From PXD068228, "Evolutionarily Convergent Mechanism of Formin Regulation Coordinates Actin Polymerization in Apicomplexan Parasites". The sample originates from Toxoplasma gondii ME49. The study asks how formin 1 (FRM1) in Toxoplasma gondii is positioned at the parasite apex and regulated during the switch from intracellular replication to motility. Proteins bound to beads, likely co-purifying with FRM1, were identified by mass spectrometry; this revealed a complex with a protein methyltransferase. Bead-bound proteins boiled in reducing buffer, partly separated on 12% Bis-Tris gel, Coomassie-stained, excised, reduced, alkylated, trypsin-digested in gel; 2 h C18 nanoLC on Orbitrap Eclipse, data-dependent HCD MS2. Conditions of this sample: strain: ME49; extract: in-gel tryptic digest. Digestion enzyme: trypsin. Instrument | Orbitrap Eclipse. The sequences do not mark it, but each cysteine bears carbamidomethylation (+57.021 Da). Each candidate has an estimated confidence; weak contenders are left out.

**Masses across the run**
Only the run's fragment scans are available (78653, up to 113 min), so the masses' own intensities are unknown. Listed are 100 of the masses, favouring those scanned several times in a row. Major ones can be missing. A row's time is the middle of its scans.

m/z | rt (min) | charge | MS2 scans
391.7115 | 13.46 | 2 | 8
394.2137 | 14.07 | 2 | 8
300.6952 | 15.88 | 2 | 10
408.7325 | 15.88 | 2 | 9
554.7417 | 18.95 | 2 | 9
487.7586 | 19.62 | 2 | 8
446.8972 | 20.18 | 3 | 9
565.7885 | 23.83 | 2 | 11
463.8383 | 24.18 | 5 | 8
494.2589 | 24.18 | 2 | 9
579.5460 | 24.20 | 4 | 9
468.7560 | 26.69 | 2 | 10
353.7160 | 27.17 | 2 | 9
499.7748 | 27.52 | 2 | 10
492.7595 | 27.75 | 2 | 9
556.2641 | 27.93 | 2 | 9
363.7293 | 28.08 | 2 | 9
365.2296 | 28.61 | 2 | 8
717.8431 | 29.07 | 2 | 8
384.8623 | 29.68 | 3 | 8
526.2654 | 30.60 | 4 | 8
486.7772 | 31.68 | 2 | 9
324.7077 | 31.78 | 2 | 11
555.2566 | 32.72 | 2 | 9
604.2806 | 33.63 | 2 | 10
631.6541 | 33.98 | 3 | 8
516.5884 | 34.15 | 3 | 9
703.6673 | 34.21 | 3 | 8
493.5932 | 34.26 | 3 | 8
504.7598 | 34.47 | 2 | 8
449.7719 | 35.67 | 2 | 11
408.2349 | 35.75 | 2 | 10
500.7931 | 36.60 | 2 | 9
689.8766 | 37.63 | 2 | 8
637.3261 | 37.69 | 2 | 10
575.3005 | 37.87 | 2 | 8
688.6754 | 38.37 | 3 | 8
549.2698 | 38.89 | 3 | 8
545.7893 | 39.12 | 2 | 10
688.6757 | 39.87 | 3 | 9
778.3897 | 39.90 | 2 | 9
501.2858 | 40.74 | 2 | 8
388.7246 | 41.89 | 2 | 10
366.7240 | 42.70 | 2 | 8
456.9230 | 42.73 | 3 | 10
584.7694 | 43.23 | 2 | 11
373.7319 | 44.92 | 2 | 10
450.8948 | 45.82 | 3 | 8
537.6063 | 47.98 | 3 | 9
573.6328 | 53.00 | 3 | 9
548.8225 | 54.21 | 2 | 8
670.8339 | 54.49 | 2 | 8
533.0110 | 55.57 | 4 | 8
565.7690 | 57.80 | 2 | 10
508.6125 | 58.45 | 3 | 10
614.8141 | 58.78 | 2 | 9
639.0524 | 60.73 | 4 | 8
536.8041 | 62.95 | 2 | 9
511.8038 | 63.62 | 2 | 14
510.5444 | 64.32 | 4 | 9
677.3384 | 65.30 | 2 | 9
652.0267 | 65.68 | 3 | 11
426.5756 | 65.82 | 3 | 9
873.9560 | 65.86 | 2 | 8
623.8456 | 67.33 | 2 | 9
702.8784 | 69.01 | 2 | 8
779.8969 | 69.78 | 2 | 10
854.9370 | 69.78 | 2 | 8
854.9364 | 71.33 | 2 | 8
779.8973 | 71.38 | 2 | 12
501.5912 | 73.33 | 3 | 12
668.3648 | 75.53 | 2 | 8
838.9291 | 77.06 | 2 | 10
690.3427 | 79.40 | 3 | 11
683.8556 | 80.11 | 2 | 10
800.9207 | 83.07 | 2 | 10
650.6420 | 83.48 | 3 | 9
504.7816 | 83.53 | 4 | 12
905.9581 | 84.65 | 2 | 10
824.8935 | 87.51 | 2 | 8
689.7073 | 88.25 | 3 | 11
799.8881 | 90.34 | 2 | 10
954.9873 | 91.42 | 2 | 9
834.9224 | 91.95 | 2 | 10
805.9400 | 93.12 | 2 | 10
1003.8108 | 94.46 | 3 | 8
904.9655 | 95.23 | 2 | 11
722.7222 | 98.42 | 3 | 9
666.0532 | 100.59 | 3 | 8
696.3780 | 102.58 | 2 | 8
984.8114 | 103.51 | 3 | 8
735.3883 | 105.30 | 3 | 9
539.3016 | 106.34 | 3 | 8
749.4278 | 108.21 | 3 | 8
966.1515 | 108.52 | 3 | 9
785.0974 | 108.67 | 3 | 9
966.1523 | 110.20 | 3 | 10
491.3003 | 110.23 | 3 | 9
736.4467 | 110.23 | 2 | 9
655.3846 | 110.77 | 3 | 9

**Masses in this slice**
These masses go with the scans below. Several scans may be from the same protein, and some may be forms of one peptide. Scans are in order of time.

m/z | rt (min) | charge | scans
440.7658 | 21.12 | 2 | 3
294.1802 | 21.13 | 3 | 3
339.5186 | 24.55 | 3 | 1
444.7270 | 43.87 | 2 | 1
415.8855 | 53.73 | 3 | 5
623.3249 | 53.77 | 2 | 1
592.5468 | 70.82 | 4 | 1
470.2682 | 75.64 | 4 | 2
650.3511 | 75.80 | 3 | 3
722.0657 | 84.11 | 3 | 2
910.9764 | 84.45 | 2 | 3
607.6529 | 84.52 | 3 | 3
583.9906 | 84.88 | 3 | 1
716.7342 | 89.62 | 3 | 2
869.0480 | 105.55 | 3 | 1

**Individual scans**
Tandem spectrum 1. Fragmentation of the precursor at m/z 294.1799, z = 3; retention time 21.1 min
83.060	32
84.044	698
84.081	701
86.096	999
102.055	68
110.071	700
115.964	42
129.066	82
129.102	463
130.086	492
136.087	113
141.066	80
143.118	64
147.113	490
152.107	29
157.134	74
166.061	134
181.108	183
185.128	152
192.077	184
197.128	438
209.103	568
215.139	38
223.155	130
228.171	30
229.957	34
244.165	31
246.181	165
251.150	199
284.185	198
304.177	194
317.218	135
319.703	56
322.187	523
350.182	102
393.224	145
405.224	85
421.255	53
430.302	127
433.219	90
First choice: ELAHLAVK
Certainty: 0.99
Ion assignments:
83.060	32	n/a
84.044	698	immonium E-H2O
84.081	701	immonium K-NH3
86.096	999	immonium L/I
102.055	68	a1
110.071	700	immonium H
115.964	42	n/a
129.066	82	n/a
129.102	463	y1-H2O
130.086	492	y1-NH3
136.087	113	n/a
141.066	80	n/a
143.118	64	n/a
147.113	490	y1
152.107	29	n/a
157.134	74	n/a
166.061	134	n/a
181.108	183	n/a
185.128	152	n/a
192.077	184	n/a
197.128	438	n/a
209.103	568	n/a
215.139	38	a2
223.155	130	n/a
228.171	30	y2-H2O
229.957	34	n/a
244.165	31	n/a
246.181	165	y2
251.150	199	n/a
284.185	198	y5²⁺
304.177	194	n/a
317.218	135	y3
319.703	56	y6²⁺
322.187	523	internal LAH
350.182	102	n/a
393.224	145	internal AHLA
405.224	85	n/a
421.255	53	internal HLAV
430.302	127	y4
433.219	90	b4-H2O

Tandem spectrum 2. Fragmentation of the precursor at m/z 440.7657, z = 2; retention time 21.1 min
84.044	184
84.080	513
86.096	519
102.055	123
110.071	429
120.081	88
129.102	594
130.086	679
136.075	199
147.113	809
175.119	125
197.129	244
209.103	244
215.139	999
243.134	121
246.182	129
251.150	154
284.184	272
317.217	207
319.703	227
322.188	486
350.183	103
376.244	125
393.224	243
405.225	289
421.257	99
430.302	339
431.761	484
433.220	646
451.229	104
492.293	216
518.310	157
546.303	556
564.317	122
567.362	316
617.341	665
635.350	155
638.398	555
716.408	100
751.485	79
Same neutral mass as scan 1, at another charge and at about the same time. Shared peaks include that scan's y1, y2, y3, y4, y5²⁺ and y6²⁺.
First choice: ELAHLAVK
Certainty: 0.99
Ion assignments:
84.044	184	immonium E-H2O
84.080	513	immonium K-NH3
86.096	519	immonium L/I
102.055	123	a1
110.071	429	immonium H
120.081	88	n/a
129.102	594	y1-H2O
130.086	679	y1-NH3
136.075	199	n/a
147.113	809	y1
175.119	125	n/a
197.129	244	n/a
209.103	244	internal AH
215.139	999	a2
243.134	121	b2
246.182	129	y2
251.150	154	internal HL
284.184	272	y5²⁺
317.217	207	y3
319.703	227	y6²⁺
322.188	486	internal LAH
350.183	103	n/a
376.244	125	y7²⁺
393.224	243	internal AHLA
405.225	289	n/a
421.257	99	internal HLAV
430.302	339	y4
431.761	484	precursor-H2O²⁺
433.220	646	b4-H2O
451.229	104	b4
492.293	216	n/a
518.310	157	n/a
546.303	556	b5-H2O
564.317	122	b5
567.362	316	y5
617.341	665	b6-H2O
635.350	155	b6
638.398	555	y6
716.408	100	b7-H2O
751.485	79	y7

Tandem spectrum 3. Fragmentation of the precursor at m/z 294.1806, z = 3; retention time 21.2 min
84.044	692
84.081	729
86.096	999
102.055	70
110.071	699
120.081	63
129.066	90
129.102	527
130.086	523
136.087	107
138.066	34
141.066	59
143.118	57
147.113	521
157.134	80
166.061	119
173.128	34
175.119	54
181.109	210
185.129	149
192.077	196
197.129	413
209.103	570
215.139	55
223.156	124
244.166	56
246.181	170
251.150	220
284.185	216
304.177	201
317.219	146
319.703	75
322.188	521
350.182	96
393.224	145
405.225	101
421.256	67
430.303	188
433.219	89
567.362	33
Same precursor as scan 1 and at about the same time. Shared peaks include that scan's y1, y2, y3, y4, y5²⁺ and y6²⁺.
First choice: ELAHLAVK
Certainty: 0.99
Ion assignments:
84.044	692	immonium E-H2O
84.081	729	immonium K-NH3
86.096	999	immonium L/I
102.055	70	a1
110.071	699	immonium H
120.081	63	n/a
129.066	90	n/a
129.102	527	y1-H2O
130.086	523	y1-NH3
136.087	107	n/a
138.066	34	n/a
141.066	59	n/a
143.118	57	n/a
147.113	521	y1
157.134	80	n/a
166.061	119	n/a
173.128	34	n/a
175.119	54	n/a
181.109	210	n/a
185.129	149	n/a
192.077	196	n/a
197.129	413	n/a
209.103	570	n/a
215.139	55	a2
223.156	124	n/a
244.166	56	n/a
246.181	170	y2
251.150	220	n/a
284.185	216	y5²⁺
304.177	201	n/a
317.219	146	y3
319.703	75	y6²⁺
322.188	521	internal LAH
350.182	96	n/a
393.224	145	internal AHLA
405.225	101	n/a
421.256	67	internal HLAV
430.303	188	y4
433.219	89	b4-H2O
567.362	33	y5

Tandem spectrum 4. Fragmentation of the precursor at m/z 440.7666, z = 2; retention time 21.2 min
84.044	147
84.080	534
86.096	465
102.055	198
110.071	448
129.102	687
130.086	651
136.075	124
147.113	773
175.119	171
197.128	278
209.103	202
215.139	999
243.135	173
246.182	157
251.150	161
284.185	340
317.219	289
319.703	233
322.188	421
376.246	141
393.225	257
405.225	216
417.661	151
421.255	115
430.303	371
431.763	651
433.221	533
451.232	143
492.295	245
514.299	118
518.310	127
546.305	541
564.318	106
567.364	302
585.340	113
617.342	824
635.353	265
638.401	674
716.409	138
Same neutral mass as scan 1, in a different charge state and at about the same time. Shared peaks include scan 1's y1, y2, y3, y4, y5²⁺ and y6²⁺.
First choice: ELAHLAVK
Certainty: 0.99
Ion assignments:
84.044	147	immonium E-H2O
84.080	534	immonium K-NH3
86.096	465	immonium L/I
102.055	198	a1
110.071	448	immonium H
129.102	687	y1-H2O
130.086	651	y1-NH3
136.075	124	n/a
147.113	773	y1
175.119	171	n/a
197.128	278	n/a
209.103	202	internal AH
215.139	999	a2
243.135	173	b2
246.182	157	y2
251.150	161	internal HL
284.185	340	y5²⁺
317.219	289	y3
319.703	233	y6²⁺
322.188	421	internal LAH
376.246	141	y7²⁺
393.225	257	internal AHLA
405.225	216	n/a
417.661	151	n/a
421.255	115	internal HLAV
430.303	371	y4
431.763	651	precursor-H2O²⁺
433.221	533	b4-H2O
451.232	143	b4
492.295	245	n/a
514.299	118	n/a
518.310	127	n/a
546.305	541	b5-H2O
564.318	106	b5
567.364	302	y5
585.340	113	n/a
617.342	824	b6-H2O
635.353	265	b6
638.401	674	y6
716.409	138	b7-H2O

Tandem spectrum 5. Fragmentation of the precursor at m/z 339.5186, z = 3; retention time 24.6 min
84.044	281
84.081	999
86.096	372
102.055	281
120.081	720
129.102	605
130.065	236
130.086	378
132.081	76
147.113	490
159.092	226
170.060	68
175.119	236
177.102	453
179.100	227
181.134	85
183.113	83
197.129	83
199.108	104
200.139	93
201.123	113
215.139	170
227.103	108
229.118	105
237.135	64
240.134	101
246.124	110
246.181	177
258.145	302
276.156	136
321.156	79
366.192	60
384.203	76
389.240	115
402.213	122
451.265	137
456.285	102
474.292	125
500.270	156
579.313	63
First choice: KSWPELEK
Certainty: 0.99
Ion assignments:
84.044	281	immonium E-H2O
84.081	999	immonium K-NH3
86.096	372	immonium L/I
102.055	281	immonium E
120.081	720	n/a
129.102	605	y1-H2O
130.065	236	n/a
130.086	378	y1-NH3
132.081	76	n/a
147.113	490	y1
159.092	226	immonium W
170.060	68	n/a
175.119	236	n/a
177.102	453	n/a
179.100	227	n/a
181.134	85	n/a
183.113	83	n/a
197.129	83	n/a
199.108	104	b2-NH3
200.139	93	n/a
201.123	113	n/a
215.139	170	n/a
227.103	108	n/a
229.118	105	n/a
237.135	64	n/a
240.134	101	n/a
246.124	110	n/a
246.181	177	n/a
258.145	302	y2-H2O
276.156	136	y2
321.156	79	n/a
366.192	60	n/a
384.203	76	b3-H2O
389.240	115	y3
402.213	122	b3
451.265	137	n/a
456.285	102	n/a
474.292	125	n/a
500.270	156	y4-H2O
579.313	63	n/a

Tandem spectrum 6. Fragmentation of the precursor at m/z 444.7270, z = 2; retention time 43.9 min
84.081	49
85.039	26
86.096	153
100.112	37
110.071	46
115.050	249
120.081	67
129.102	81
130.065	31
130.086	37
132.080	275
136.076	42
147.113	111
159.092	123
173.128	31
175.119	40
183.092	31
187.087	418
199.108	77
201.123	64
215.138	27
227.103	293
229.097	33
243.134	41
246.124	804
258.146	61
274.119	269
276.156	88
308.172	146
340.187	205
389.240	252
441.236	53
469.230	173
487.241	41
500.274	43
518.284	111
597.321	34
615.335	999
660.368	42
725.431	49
Relative to scan 5, the neutral mass is about 128.09 Da lighter. Shared peaks include that scan's y1, y2 and y3. Moved by the same mass: scan 5's b3 to 274.119 (b2 here).
First choice: SWPELEK
Certainty: 0.99
Ion assignments:
84.081	49	immonium K-NH3
85.039	26	n/a
86.096	153	immonium L/I
100.112	37	n/a
110.071	46	n/a
115.050	249	n/a
120.081	67	n/a
129.102	81	y1-H2O
130.065	31	n/a
130.086	37	y1-NH3
132.080	275	n/a
136.076	42	n/a
147.113	111	y1
159.092	123	immonium W
173.128	31	n/a
175.119	40	n/a
183.092	31	n/a
187.087	418	n/a
199.108	77	internal PE-CO
201.123	64	n/a
215.138	27	internal EL-CO
227.103	293	internal PE
229.097	33	n/a
243.134	41	internal EL
246.124	804	a2
258.146	61	y2-H2O
274.119	269	b2
276.156	88	y2
308.172	146	y5²⁺
340.187	205	internal PEL
389.240	252	y3
441.236	53	n/a
469.230	173	internal PELE
487.241	41	n/a
500.274	43	y4-H2O
518.284	111	y4
597.321	34	y5-H2O
615.335	999	y5
660.368	42	n/a
725.431	49	n/a

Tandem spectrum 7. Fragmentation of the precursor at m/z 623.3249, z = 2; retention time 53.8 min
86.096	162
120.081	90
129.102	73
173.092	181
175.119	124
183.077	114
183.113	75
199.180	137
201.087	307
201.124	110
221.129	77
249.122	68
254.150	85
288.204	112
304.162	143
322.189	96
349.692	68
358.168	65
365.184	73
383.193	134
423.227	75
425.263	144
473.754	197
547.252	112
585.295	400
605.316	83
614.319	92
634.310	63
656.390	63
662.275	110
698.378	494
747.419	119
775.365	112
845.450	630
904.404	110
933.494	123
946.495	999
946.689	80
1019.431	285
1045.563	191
First choice: EAVTFLCHIR
Certainty: 0.99
Ion assignments:
86.096	162	immonium L/I
120.081	90	immonium F
129.102	73	n/a
173.092	181	a2
175.119	124	y1
183.077	114	b2-H2O
183.113	75	internal VT-H2O
199.180	137	n/a
201.087	307	b2
201.124	110	internal VT
221.129	77	internal TF-CO
249.122	68	internal TF
254.150	85	n/a
288.204	112	y2
304.162	143	n/a
322.189	96	n/a
349.692	68	y5²⁺
358.168	65	n/a
365.184	73	n/a
383.193	134	b4-H2O
423.227	75	y6²⁺
425.263	144	y3
473.754	197	y7²⁺
547.252	112	n/a
585.295	400	y4
605.316	83	n/a
614.319	92	precursor-H2O²⁺
634.310	63	n/a
656.390	63	n/a
662.275	110	n/a
698.378	494	y5
747.419	119	n/a
775.365	112	n/a
845.450	630	y6
904.404	110	n/a
933.494	123	n/a
946.495	999	y7
946.689	80	n/a
1019.431	285	n/a
1045.563	191	y8

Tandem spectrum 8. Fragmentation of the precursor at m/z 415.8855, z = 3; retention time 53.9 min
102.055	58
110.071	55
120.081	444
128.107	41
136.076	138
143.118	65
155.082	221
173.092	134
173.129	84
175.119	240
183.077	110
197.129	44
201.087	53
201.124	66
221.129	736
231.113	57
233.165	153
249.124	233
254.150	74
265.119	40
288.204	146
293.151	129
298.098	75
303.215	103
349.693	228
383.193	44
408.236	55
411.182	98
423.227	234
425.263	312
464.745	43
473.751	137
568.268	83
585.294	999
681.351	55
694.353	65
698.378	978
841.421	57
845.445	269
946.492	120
The same neutral mass as scan 7, at another charge and at about the same time. Recurring here: that scan's y3, y4, y5, y5²⁺, y6, y6²⁺, y7 and y7²⁺.
First choice: EAVTFLCHIR
Certainty: 0.99
Ion assignments:
102.055	58	a1
110.071	55	immonium H
120.081	444	immonium F
128.107	41	n/a
136.076	138	n/a
143.118	65	n/a
155.082	221	n/a
173.092	134	a2
173.129	84	internal VT-CO
175.119	240	y1
183.077	110	b2-H2O
197.129	44	n/a
201.087	53	b2
201.124	66	internal VT
221.129	736	internal TF-CO
231.113	57	internal TF-H2O
233.165	153	n/a
249.124	233	internal TF
254.150	74	n/a
265.119	40	n/a
288.204	146	y2
293.151	129	y4²⁺
298.098	75	internal CH
303.215	103	n/a
349.693	228	y5²⁺
383.193	44	b4-H2O
408.236	55	y3-NH3
411.182	98	internal LCH
423.227	234	y6²⁺
425.263	312	y3
464.745	43	y7-H2O²⁺
473.751	137	y7²⁺
568.268	83	y4-NH3
585.294	999	y4
681.351	55	y5-NH3
694.353	65	n/a
698.378	978	y5
841.421	57	n/a
845.445	269	y6
946.492	120	y7

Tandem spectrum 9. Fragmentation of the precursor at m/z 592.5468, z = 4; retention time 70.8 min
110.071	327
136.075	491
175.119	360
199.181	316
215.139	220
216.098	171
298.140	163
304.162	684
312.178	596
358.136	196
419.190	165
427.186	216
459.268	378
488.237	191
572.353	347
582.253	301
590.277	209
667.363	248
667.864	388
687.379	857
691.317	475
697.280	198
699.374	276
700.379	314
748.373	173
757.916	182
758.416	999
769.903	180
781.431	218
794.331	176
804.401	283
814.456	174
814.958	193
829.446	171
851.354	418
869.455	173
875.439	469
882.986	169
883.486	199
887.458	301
First choice: NDQVVIRPM[Oxidation]M[Oxidation]YLALTYDHR
Certainty: 0.90
Ion assignments:
110.071	327	immonium H
136.075	491	immonium Y
175.119	360	y1
199.181	316	n/a
215.139	220	n/a
216.098	171	n/a
298.140	163	n/a
304.162	684	n/a
312.178	596	y2
358.136	196	b3
419.190	165	n/a
427.186	216	n/a
459.268	378	n/a
488.237	191	n/a
572.353	347	n/a
582.253	301	n/a
590.277	209	n/a
667.363	248	n/a
667.864	388	n/a
687.379	857	n/a
691.317	475	y5
697.280	198	n/a
699.374	276	n/a
700.379	314	n/a
748.373	173	n/a
757.916	182	n/a
758.416	999	n/a
769.903	180	n/a
781.431	218	n/a
794.331	176	n/a
804.401	283	y6
814.456	174	n/a
814.958	193	n/a
829.446	171	n/a
851.354	418	n/a
869.455	173	n/a
875.439	469	y7
882.986	169	n/a
883.486	199	n/a
887.458	301	n/a

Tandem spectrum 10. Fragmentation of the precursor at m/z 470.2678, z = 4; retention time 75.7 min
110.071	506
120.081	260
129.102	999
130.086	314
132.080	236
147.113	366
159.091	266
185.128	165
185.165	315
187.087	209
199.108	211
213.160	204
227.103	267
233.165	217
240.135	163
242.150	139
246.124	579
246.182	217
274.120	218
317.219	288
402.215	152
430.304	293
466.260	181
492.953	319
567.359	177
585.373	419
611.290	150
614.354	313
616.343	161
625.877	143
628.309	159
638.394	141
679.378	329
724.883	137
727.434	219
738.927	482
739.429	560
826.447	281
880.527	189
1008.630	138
Compared with scan 3, this peptide measures about 997.52 Da heavier. Shared peaks include scan 3's y1, y2, y3, y4 and y5.
First choice: KSWPELEKELAHLAVK
Certainty: 0.99
Ion assignments:
110.071	506	immonium H
120.081	260	n/a
129.102	999	y1-H2O
130.086	314	y1-NH3
132.080	236	n/a
147.113	366	y1
159.091	266	immonium W
185.128	165	internal LA
185.165	315	n/a
187.087	209	n/a
199.108	211	b2-NH3
213.160	204	n/a
227.103	267	internal PE
233.165	217	n/a
240.135	163	n/a
242.150	139	n/a
246.124	579	internal SW-CO
246.182	217	y2
274.120	218	internal SW
317.219	288	y3
402.215	152	b3
430.304	293	y4
466.260	181	n/a
492.953	319	y13³⁺
567.359	177	y5
585.373	419	n/a
611.290	150	b5-NH3
614.354	313	n/a
616.343	161	n/a
625.877	143	y11²⁺
628.309	159	b5
638.394	141	y6
679.378	329	n/a
724.883	137	b12²⁺
727.434	219	n/a
738.927	482	y13²⁺
739.429	560	y13²⁺ iso1
826.447	281	n/a
880.527	189	y8
1008.630	138	y9

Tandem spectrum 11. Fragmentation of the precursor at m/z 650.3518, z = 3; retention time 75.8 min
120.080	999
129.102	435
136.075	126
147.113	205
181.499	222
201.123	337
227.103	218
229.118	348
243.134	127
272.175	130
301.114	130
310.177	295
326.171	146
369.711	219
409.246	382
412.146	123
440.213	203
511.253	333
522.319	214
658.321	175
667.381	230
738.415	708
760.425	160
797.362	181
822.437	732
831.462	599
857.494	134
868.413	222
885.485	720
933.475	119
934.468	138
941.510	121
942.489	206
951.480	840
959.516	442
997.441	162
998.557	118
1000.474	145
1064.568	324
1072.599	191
First choice: KVPEVNAFIEGNEIVYK
Certainty: 0.99
Ion assignments:
120.080	999	immonium F
129.102	435	y1-H2O
136.075	126	immonium Y
147.113	205	y1
181.499	222	n/a
201.123	337	internal EV-CO
227.103	218	internal PE
229.118	348	internal EV
243.134	127	internal IE
272.175	130	n/a
301.114	130	internal EGN
310.177	295	y2
326.171	146	internal VPE
369.711	219	b7²⁺
409.246	382	y3
412.146	123	n/a
440.213	203	internal PEVN
511.253	333	internal PEVNA
522.319	214	n/a
658.321	175	internal PEVNAF
667.381	230	b6
738.415	708	b7
760.425	160	n/a
797.362	181	n/a
822.437	732	y7
831.462	599	n/a
857.494	134	a8
868.413	222	n/a
885.485	720	b8
933.475	119	y8-H2O
934.468	138	n/a
941.510	121	n/a
942.489	206	n/a
951.480	840	y8
959.516	442	n/a
997.441	162	n/a
998.557	118	n/a
1000.474	145	n/a
1064.568	324	y9
1072.599	191	n/a

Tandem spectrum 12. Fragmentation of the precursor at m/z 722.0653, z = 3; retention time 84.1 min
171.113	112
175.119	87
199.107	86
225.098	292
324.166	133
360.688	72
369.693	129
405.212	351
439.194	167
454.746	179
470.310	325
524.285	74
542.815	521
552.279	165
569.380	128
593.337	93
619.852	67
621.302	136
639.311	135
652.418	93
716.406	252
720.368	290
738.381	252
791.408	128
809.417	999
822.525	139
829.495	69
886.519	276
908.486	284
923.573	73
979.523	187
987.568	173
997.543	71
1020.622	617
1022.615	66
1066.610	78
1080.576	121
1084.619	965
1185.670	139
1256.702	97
First choice: SHVDISVAVATPTGLM[Oxidation]VPVVR
Certainty: 0.99
Ion assignments:
171.113	112	internal VA
175.119	87	y1
199.107	86	internal TP
225.098	292	b2
324.166	133	b3
360.688	72	b7-H2O²⁺
369.693	129	b7²⁺
405.212	351	b8²⁺
439.194	167	b4
454.746	179	b9²⁺
470.310	325	y4
524.285	74	a5
542.815	521	y10²⁺
552.279	165	b5
569.380	128	y5
593.337	93	y11²⁺
619.852	67	y12-H2O²⁺
621.302	136	b6-H2O
639.311	135	b6
652.418	93	y6-CH4SO
716.406	252	y6
720.368	290	b7-H2O
738.381	252	b7
791.408	128	b8-H2O
809.417	999	b8
822.525	139	y8-CH4SO
829.495	69	y7
886.519	276	y8
908.486	284	b9
923.573	73	y9-CH4SO
979.523	187	b10
987.568	173	y9
997.543	71	n/a
1020.622	617	y10-CH4SO
1022.615	66	n/a
1066.610	78	y10-H2O
1080.576	121	b11
1084.619	965	y10
1185.670	139	y11
1256.702	97	y12

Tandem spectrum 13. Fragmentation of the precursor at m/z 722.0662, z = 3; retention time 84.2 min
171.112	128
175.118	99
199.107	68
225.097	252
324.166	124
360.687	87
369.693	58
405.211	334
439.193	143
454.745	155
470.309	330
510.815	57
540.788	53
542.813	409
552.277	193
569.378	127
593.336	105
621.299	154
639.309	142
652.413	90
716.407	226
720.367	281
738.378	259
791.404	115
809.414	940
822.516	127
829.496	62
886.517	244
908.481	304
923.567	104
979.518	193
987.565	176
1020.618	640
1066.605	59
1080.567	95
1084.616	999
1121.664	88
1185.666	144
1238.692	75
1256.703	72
The same precursor as scan 12 and at about the same time. The peaks in common include scan 12's y7, y8, y9, y10, y10²⁺, y11, y11²⁺ and y12.
First choice: SHVDISVAVATPTGLM[Oxidation]VPVVR
Certainty: 0.99
Ion assignments:
171.112	128	internal VA
175.118	99	y1
199.107	68	internal TP
225.097	252	b2
324.166	124	b3
360.687	87	b7-H2O²⁺
369.693	58	b7²⁺
405.211	334	b8²⁺
439.193	143	b4
454.745	155	b9²⁺
470.309	330	y4
510.815	57	y10-CH4SO²⁺
540.788	53	b11²⁺
542.813	409	y10²⁺
552.277	193	b5
569.378	127	y5
593.336	105	y11²⁺
621.299	154	b6-H2O
639.309	142	b6
652.413	90	y6-CH4SO
716.407	226	y6
720.367	281	b7-H2O
738.378	259	b7
791.404	115	b8-H2O
809.414	940	b8
822.516	127	y8-CH4SO
829.496	62	y7
886.517	244	y8
908.481	304	b9
923.567	104	y9-CH4SO
979.518	193	b10
987.565	176	y9
1020.618	640	y10-CH4SO
1066.605	59	y10-H2O
1080.567	95	b11
1084.616	999	y10
1121.664	88	y11-CH4SO
1185.666	144	y11
1238.692	75	y12-H2O
1256.703	72	y12

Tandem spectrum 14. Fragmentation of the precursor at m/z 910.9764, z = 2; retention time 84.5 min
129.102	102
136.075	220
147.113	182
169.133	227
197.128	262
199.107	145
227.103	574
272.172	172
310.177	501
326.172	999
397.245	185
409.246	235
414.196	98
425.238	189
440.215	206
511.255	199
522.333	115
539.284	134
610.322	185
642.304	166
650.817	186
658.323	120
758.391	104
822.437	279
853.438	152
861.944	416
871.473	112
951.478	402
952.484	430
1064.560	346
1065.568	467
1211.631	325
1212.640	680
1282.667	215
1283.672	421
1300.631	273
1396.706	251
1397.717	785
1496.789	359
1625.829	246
Compared with scan 11, this peptide measures about 128.10 Da lighter. Recurring here: that scan's y1, y2, y3, y7, y8 and y9. Moved by the same mass: scan 11's b6 to 539.284 (b5 here), b7 to 610.322 (b6 here).
First choice: VPEVNAFIEGNEIVYK
Certainty: 0.99
Ion assignments:
129.102	102	y1-H2O
136.075	220	immonium Y
147.113	182	y1
169.133	227	a2
197.128	262	b2
199.107	145	internal PE-CO
227.103	574	internal PE
272.172	172	n/a
310.177	501	y2
326.172	999	b3
397.245	185	a4
409.246	235	y3
414.196	98	internal EVNA
425.238	189	b4
440.215	206	internal PEVN
511.255	199	internal PEVNA
522.333	115	y4
539.284	134	b5
610.322	185	b6
642.304	166	n/a
650.817	186	n/a
658.323	120	internal PEVNAF
758.391	104	n/a
822.437	279	y7
853.438	152	b8-NH3
861.944	416	n/a
871.473	112	n/a
951.478	402	y8
952.484	430	y8 iso1
1064.560	346	y9
1065.568	467	n/a
1211.631	325	y10
1212.640	680	n/a
1282.667	215	y11
1283.672	421	n/a
1300.631	273	n/a
1396.706	251	y12
1397.717	785	n/a
1496.789	359	n/a
1625.829	246	n/a

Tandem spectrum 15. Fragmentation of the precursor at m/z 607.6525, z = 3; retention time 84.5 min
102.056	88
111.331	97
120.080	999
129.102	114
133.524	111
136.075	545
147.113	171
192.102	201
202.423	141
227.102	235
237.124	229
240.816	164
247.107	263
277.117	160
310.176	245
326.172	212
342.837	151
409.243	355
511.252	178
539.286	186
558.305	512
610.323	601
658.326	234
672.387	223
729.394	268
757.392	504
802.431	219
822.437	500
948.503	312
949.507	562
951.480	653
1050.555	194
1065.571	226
Same neutral mass as scan 14, in a different charge state and at about the same time. Shared peaks include that scan's b3, b5, b6, y1, y2, y3, y7 and y8.
First choice: VPEVNAFIEGNEIVYK
Certainty: 0.99
Ion assignments:
102.056	88	immonium E
111.331	97	n/a
120.080	999	immonium F
129.102	114	y1-H2O
133.524	111	n/a
136.075	545	immonium Y
147.113	171	y1
192.102	201	n/a
202.423	141	n/a
227.102	235	internal PE
237.124	229	n/a
240.816	164	n/a
247.107	263	n/a
277.117	160	n/a
310.176	245	y2
326.172	212	b3
342.837	151	n/a
409.243	355	y3
511.252	178	internal PEVNA
539.286	186	b5
558.305	512	n/a
610.323	601	b6
658.326	234	n/a
672.387	223	n/a
729.394	268	a7
757.392	504	b7
802.431	219	n/a
822.437	500	y7
948.503	312	n/a
949.507	562	n/a
951.480	653	y8
1050.555	194	n/a
1065.571	226	n/a

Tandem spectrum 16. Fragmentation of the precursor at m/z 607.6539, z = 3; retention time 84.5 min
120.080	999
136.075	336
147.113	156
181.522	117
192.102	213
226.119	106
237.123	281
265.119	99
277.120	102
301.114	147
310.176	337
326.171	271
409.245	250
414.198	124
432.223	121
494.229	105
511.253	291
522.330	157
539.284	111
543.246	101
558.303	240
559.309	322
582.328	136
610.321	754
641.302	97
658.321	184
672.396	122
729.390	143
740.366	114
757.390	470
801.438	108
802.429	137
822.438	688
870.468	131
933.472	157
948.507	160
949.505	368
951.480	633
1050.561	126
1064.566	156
Same neutral mass as scan 14, in a different charge state and at about the same time. Shared peaks include scan 14's b6, y1, y2, y3, y4, y7, y8 and y9.
First choice: VPEVNAFIEGNEIVYK
Certainty: 0.99
Ion assignments:
120.080	999	immonium F
136.075	336	immonium Y
147.113	156	y1
181.522	117	n/a
192.102	213	n/a
226.119	106	n/a
237.123	281	n/a
265.119	99	n/a
277.120	102	n/a
301.114	147	internal EGN
310.176	337	y2
326.171	271	b3
409.245	250	y3
414.198	124	internal EVNA
432.223	121	internal VNAF
494.229	105	n/a
511.253	291	internal PEVNA
522.330	157	y4
539.284	111	b5
543.246	101	n/a
558.303	240	n/a
559.309	322	n/a
582.328	136	a6
610.321	754	b6
641.302	97	n/a
658.321	184	internal PEVNAF
672.396	122	n/a
729.390	143	a7
740.366	114	b7-NH3
757.390	470	b7
801.438	108	n/a
802.429	137	n/a
822.438	688	y7
870.468	131	b8
933.472	157	y8-H2O
948.507	160	n/a
949.505	368	n/a
951.480	633	y8
1050.561	126	n/a
1064.566	156	y9

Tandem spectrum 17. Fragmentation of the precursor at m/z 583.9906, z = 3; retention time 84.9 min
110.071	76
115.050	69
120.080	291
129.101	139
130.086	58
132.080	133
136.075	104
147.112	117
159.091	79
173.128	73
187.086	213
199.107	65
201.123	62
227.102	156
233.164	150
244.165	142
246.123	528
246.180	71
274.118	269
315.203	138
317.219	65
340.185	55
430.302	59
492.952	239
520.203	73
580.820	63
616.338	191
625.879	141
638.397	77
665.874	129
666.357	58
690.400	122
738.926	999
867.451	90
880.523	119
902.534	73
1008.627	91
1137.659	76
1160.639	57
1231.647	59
Relative to scan 10, this peptide measures about 128.09 Da lighter. The peaks in common include that scan's y3, y4, y6, y8, y9, y11²⁺, y13²⁺ and y13³⁺. Shifted by that mass: that scan's b3 to 274.118 (b2 here).
First choice: SWPELEKELAHLAVK
Certainty: 0.99
Ion assignments:
110.071	76	immonium H
115.050	69	n/a
120.080	291	n/a
129.101	139	y1-H2O
130.086	58	y1-NH3
132.080	133	n/a
136.075	104	n/a
147.112	117	y1
159.091	79	immonium W
173.128	73	n/a
187.086	213	n/a
199.107	65	internal PE-CO
201.123	62	n/a
227.102	156	internal PE
233.164	150	n/a
244.165	142	n/a
246.123	528	a2
246.180	71	y2
274.118	269	b2
315.203	138	n/a
317.219	65	y3
340.185	55	internal PEL
430.302	59	y4
492.952	239	y13³⁺
520.203	73	n/a
580.820	63	n/a
616.338	191	n/a
625.879	141	y11²⁺
638.397	77	y6
665.874	129	n/a
666.357	58	n/a
690.400	122	y12²⁺
738.926	999	y13²⁺
867.451	90	n/a
880.523	119	y8
902.534	73	n/a
1008.627	91	y9
1137.659	76	y10
1160.639	57	n/a
1231.647	59	n/a

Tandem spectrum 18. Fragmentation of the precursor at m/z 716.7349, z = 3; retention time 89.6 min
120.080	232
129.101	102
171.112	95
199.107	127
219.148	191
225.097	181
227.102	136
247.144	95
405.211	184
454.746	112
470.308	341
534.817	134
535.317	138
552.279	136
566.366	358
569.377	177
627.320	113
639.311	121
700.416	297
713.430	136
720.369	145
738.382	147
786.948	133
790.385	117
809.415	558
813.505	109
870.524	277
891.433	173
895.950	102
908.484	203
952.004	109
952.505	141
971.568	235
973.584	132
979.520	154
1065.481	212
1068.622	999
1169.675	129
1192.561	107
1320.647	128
Relative to scan 12, the neutral mass is about 15.99 Da lighter. Shared peaks include scan 12's b7, b8, b8²⁺, b9, b9²⁺, b10, y4 and y5. Shifted by that mass: scan 12's y6 to 700.416, y7 to 813.505, y8 to 870.524, y9 to 971.568, y10 to 1068.622.
First choice: SHVDISVAVATPTGLMVPVVR
Certainty: 0.99
Ion assignments:
120.080	232	n/a
129.101	102	n/a
171.112	95	internal VA
199.107	127	internal TP
219.148	191	n/a
225.097	181	b2
227.102	136	n/a
247.144	95	n/a
405.211	184	b8²⁺
454.746	112	b9²⁺
470.308	341	y4
534.817	134	y10²⁺
535.317	138	y10²⁺ iso1
552.279	136	b5
566.366	358	n/a
569.377	177	y5
627.320	113	n/a
639.311	121	b6
700.416	297	y6
713.430	136	n/a
720.369	145	b7-H2O
738.382	147	b7
786.948	133	n/a
790.385	117	n/a
809.415	558	b8
813.505	109	y7
870.524	277	y8
891.433	173	n/a
895.950	102	n/a
908.484	203	b9
952.004	109	n/a
952.505	141	n/a
971.568	235	y9
973.584	132	n/a
979.520	154	b10
1065.481	212	n/a
1068.622	999	y10
1169.675	129	y11
1192.561	107	n/a
1320.647	128	n/a

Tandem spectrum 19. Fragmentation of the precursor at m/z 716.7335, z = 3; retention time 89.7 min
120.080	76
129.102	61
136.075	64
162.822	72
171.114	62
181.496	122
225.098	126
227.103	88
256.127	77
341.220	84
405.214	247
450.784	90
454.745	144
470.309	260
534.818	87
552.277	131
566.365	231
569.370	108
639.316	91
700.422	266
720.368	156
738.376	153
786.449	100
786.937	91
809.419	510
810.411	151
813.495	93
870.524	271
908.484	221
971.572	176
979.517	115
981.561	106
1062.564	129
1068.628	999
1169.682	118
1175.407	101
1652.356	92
The same precursor as scan 18 and at about the same time. The peaks in common include scan 18's y5, y6, y7, y8, y9, y10, y10²⁺ and y11.
First choice: SHVDISVAVATPTGLMVPVVR
Certainty: 0.99
Ion assignments:
120.080	76	n/a
129.102	61	n/a
136.075	64	n/a
162.822	72	n/a
171.114	62	internal VA
181.496	122	n/a
225.098	126	b2
227.103	88	n/a
256.127	77	internal PTG
341.220	84	internal VAVA
405.214	247	b8²⁺
450.784	90	n/a
454.745	144	b9²⁺
470.309	260	y4
534.818	87	y10²⁺
552.277	131	b5
566.365	231	n/a
569.370	108	y5
639.316	91	b6
700.422	266	y6
720.368	156	b7-H2O
738.376	153	b7
786.449	100	n/a
786.937	91	n/a
809.419	510	b8
810.411	151	n/a
813.495	93	y7
870.524	271	y8
908.484	221	b9
971.572	176	y9
979.517	115	b10
981.561	106	n/a
1062.564	129	b11-H2O
1068.628	999	y10
1169.682	118	y11
1175.407	101	n/a
1652.356	92	n/a

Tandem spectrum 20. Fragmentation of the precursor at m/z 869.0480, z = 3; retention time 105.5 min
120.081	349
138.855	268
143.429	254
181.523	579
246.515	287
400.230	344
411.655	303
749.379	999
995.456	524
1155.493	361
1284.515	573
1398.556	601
First choice: GAQNTAAMLTTFNECDMGALMAMR
Certainty: 0.60
Ion assignments:
120.081	349	immonium F
138.855	268	n/a
143.429	254	n/a
181.523	579	n/a
246.515	287	n/a
400.230	344	n/a
411.655	303	n/a
749.379	999	y7
995.456	524	y9
1155.493	361	y10
1284.515	573	y11
1398.556	601	y12

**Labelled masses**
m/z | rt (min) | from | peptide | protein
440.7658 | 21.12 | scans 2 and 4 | ELAHLAVK | dihydrolipoyllysine-residue succinyltransferase (A0A125YJF1)
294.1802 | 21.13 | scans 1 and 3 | ELAHLAVK | dihydrolipoyllysine-residue succinyltransferase (A0A125YJF1)
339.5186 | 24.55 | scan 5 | KSWPELEK | dihydrolipoyllysine-residue succinyltransferase (A0A125YJF1)
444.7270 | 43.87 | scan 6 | SWPELEK | dihydrolipoyllysine-residue succinyltransferase (A0A125YJF1)
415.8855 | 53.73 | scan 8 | EAVTFLCHIR | dihydrolipoyllysine-residue succinyltransferase (A0A125YJF1)
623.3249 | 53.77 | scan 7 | EAVTFLCHIR | dihydrolipoyllysine-residue succinyltransferase (A0A125YJF1)
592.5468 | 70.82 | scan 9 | NDQVVIRPM[Oxidation]M[Oxidation]YLALTYDHR | dihydrolipoyllysine-residue succinyltransferase (A0A125YJF1)
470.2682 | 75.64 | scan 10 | KSWPELEKELAHLAVK | dihydrolipoyllysine-residue succinyltransferase (A0A125YJF1)
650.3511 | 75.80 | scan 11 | KVPEVNAFIEGNEIVYK | dihydrolipoyllysine-residue succinyltransferase (A0A125YJF1)
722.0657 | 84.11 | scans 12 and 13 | SHVDISVAVATPTGLM[Oxidation]VPVVR | dihydrolipoyllysine-residue succinyltransferase (A0A125YJF1)
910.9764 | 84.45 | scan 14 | VPEVNAFIEGNEIVYK | dihydrolipoyllysine-residue succinyltransferase (A0A125YJF1)
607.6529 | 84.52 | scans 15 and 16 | VPEVNAFIEGNEIVYK | dihydrolipoyllysine-residue succinyltransferase (A0A125YJF1)
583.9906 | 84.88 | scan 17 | SWPELEKELAHLAVK | dihydrolipoyllysine-residue succinyltransferase (A0A125YJF1)
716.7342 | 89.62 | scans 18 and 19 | SHVDISVAVATPTGLMVPVVR | dihydrolipoyllysine-residue succinyltransferase (A0A125YJF1)
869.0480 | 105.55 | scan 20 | GAQNTAAMLTTFNECDMGALMAMR (uncertain) | dihydrolipoyllysine-residue succinyltransferase (A0A125YJF1), if the peptide is right

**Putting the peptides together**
- Scans 1, 2, 3, 4, 5, 6, 7, 8, 9, 10, 11, 12, 13, 14, 15, 16, 17, 18 and 19: 10 peptides of dihydrolipoyllysine-residue succinyltransferase (TGME49_219550, A0A125YJF1). These scans cover residues 313-350, 355-370, 424-442 and 448-457 of its 470 residues. Scan 20 may belong here too.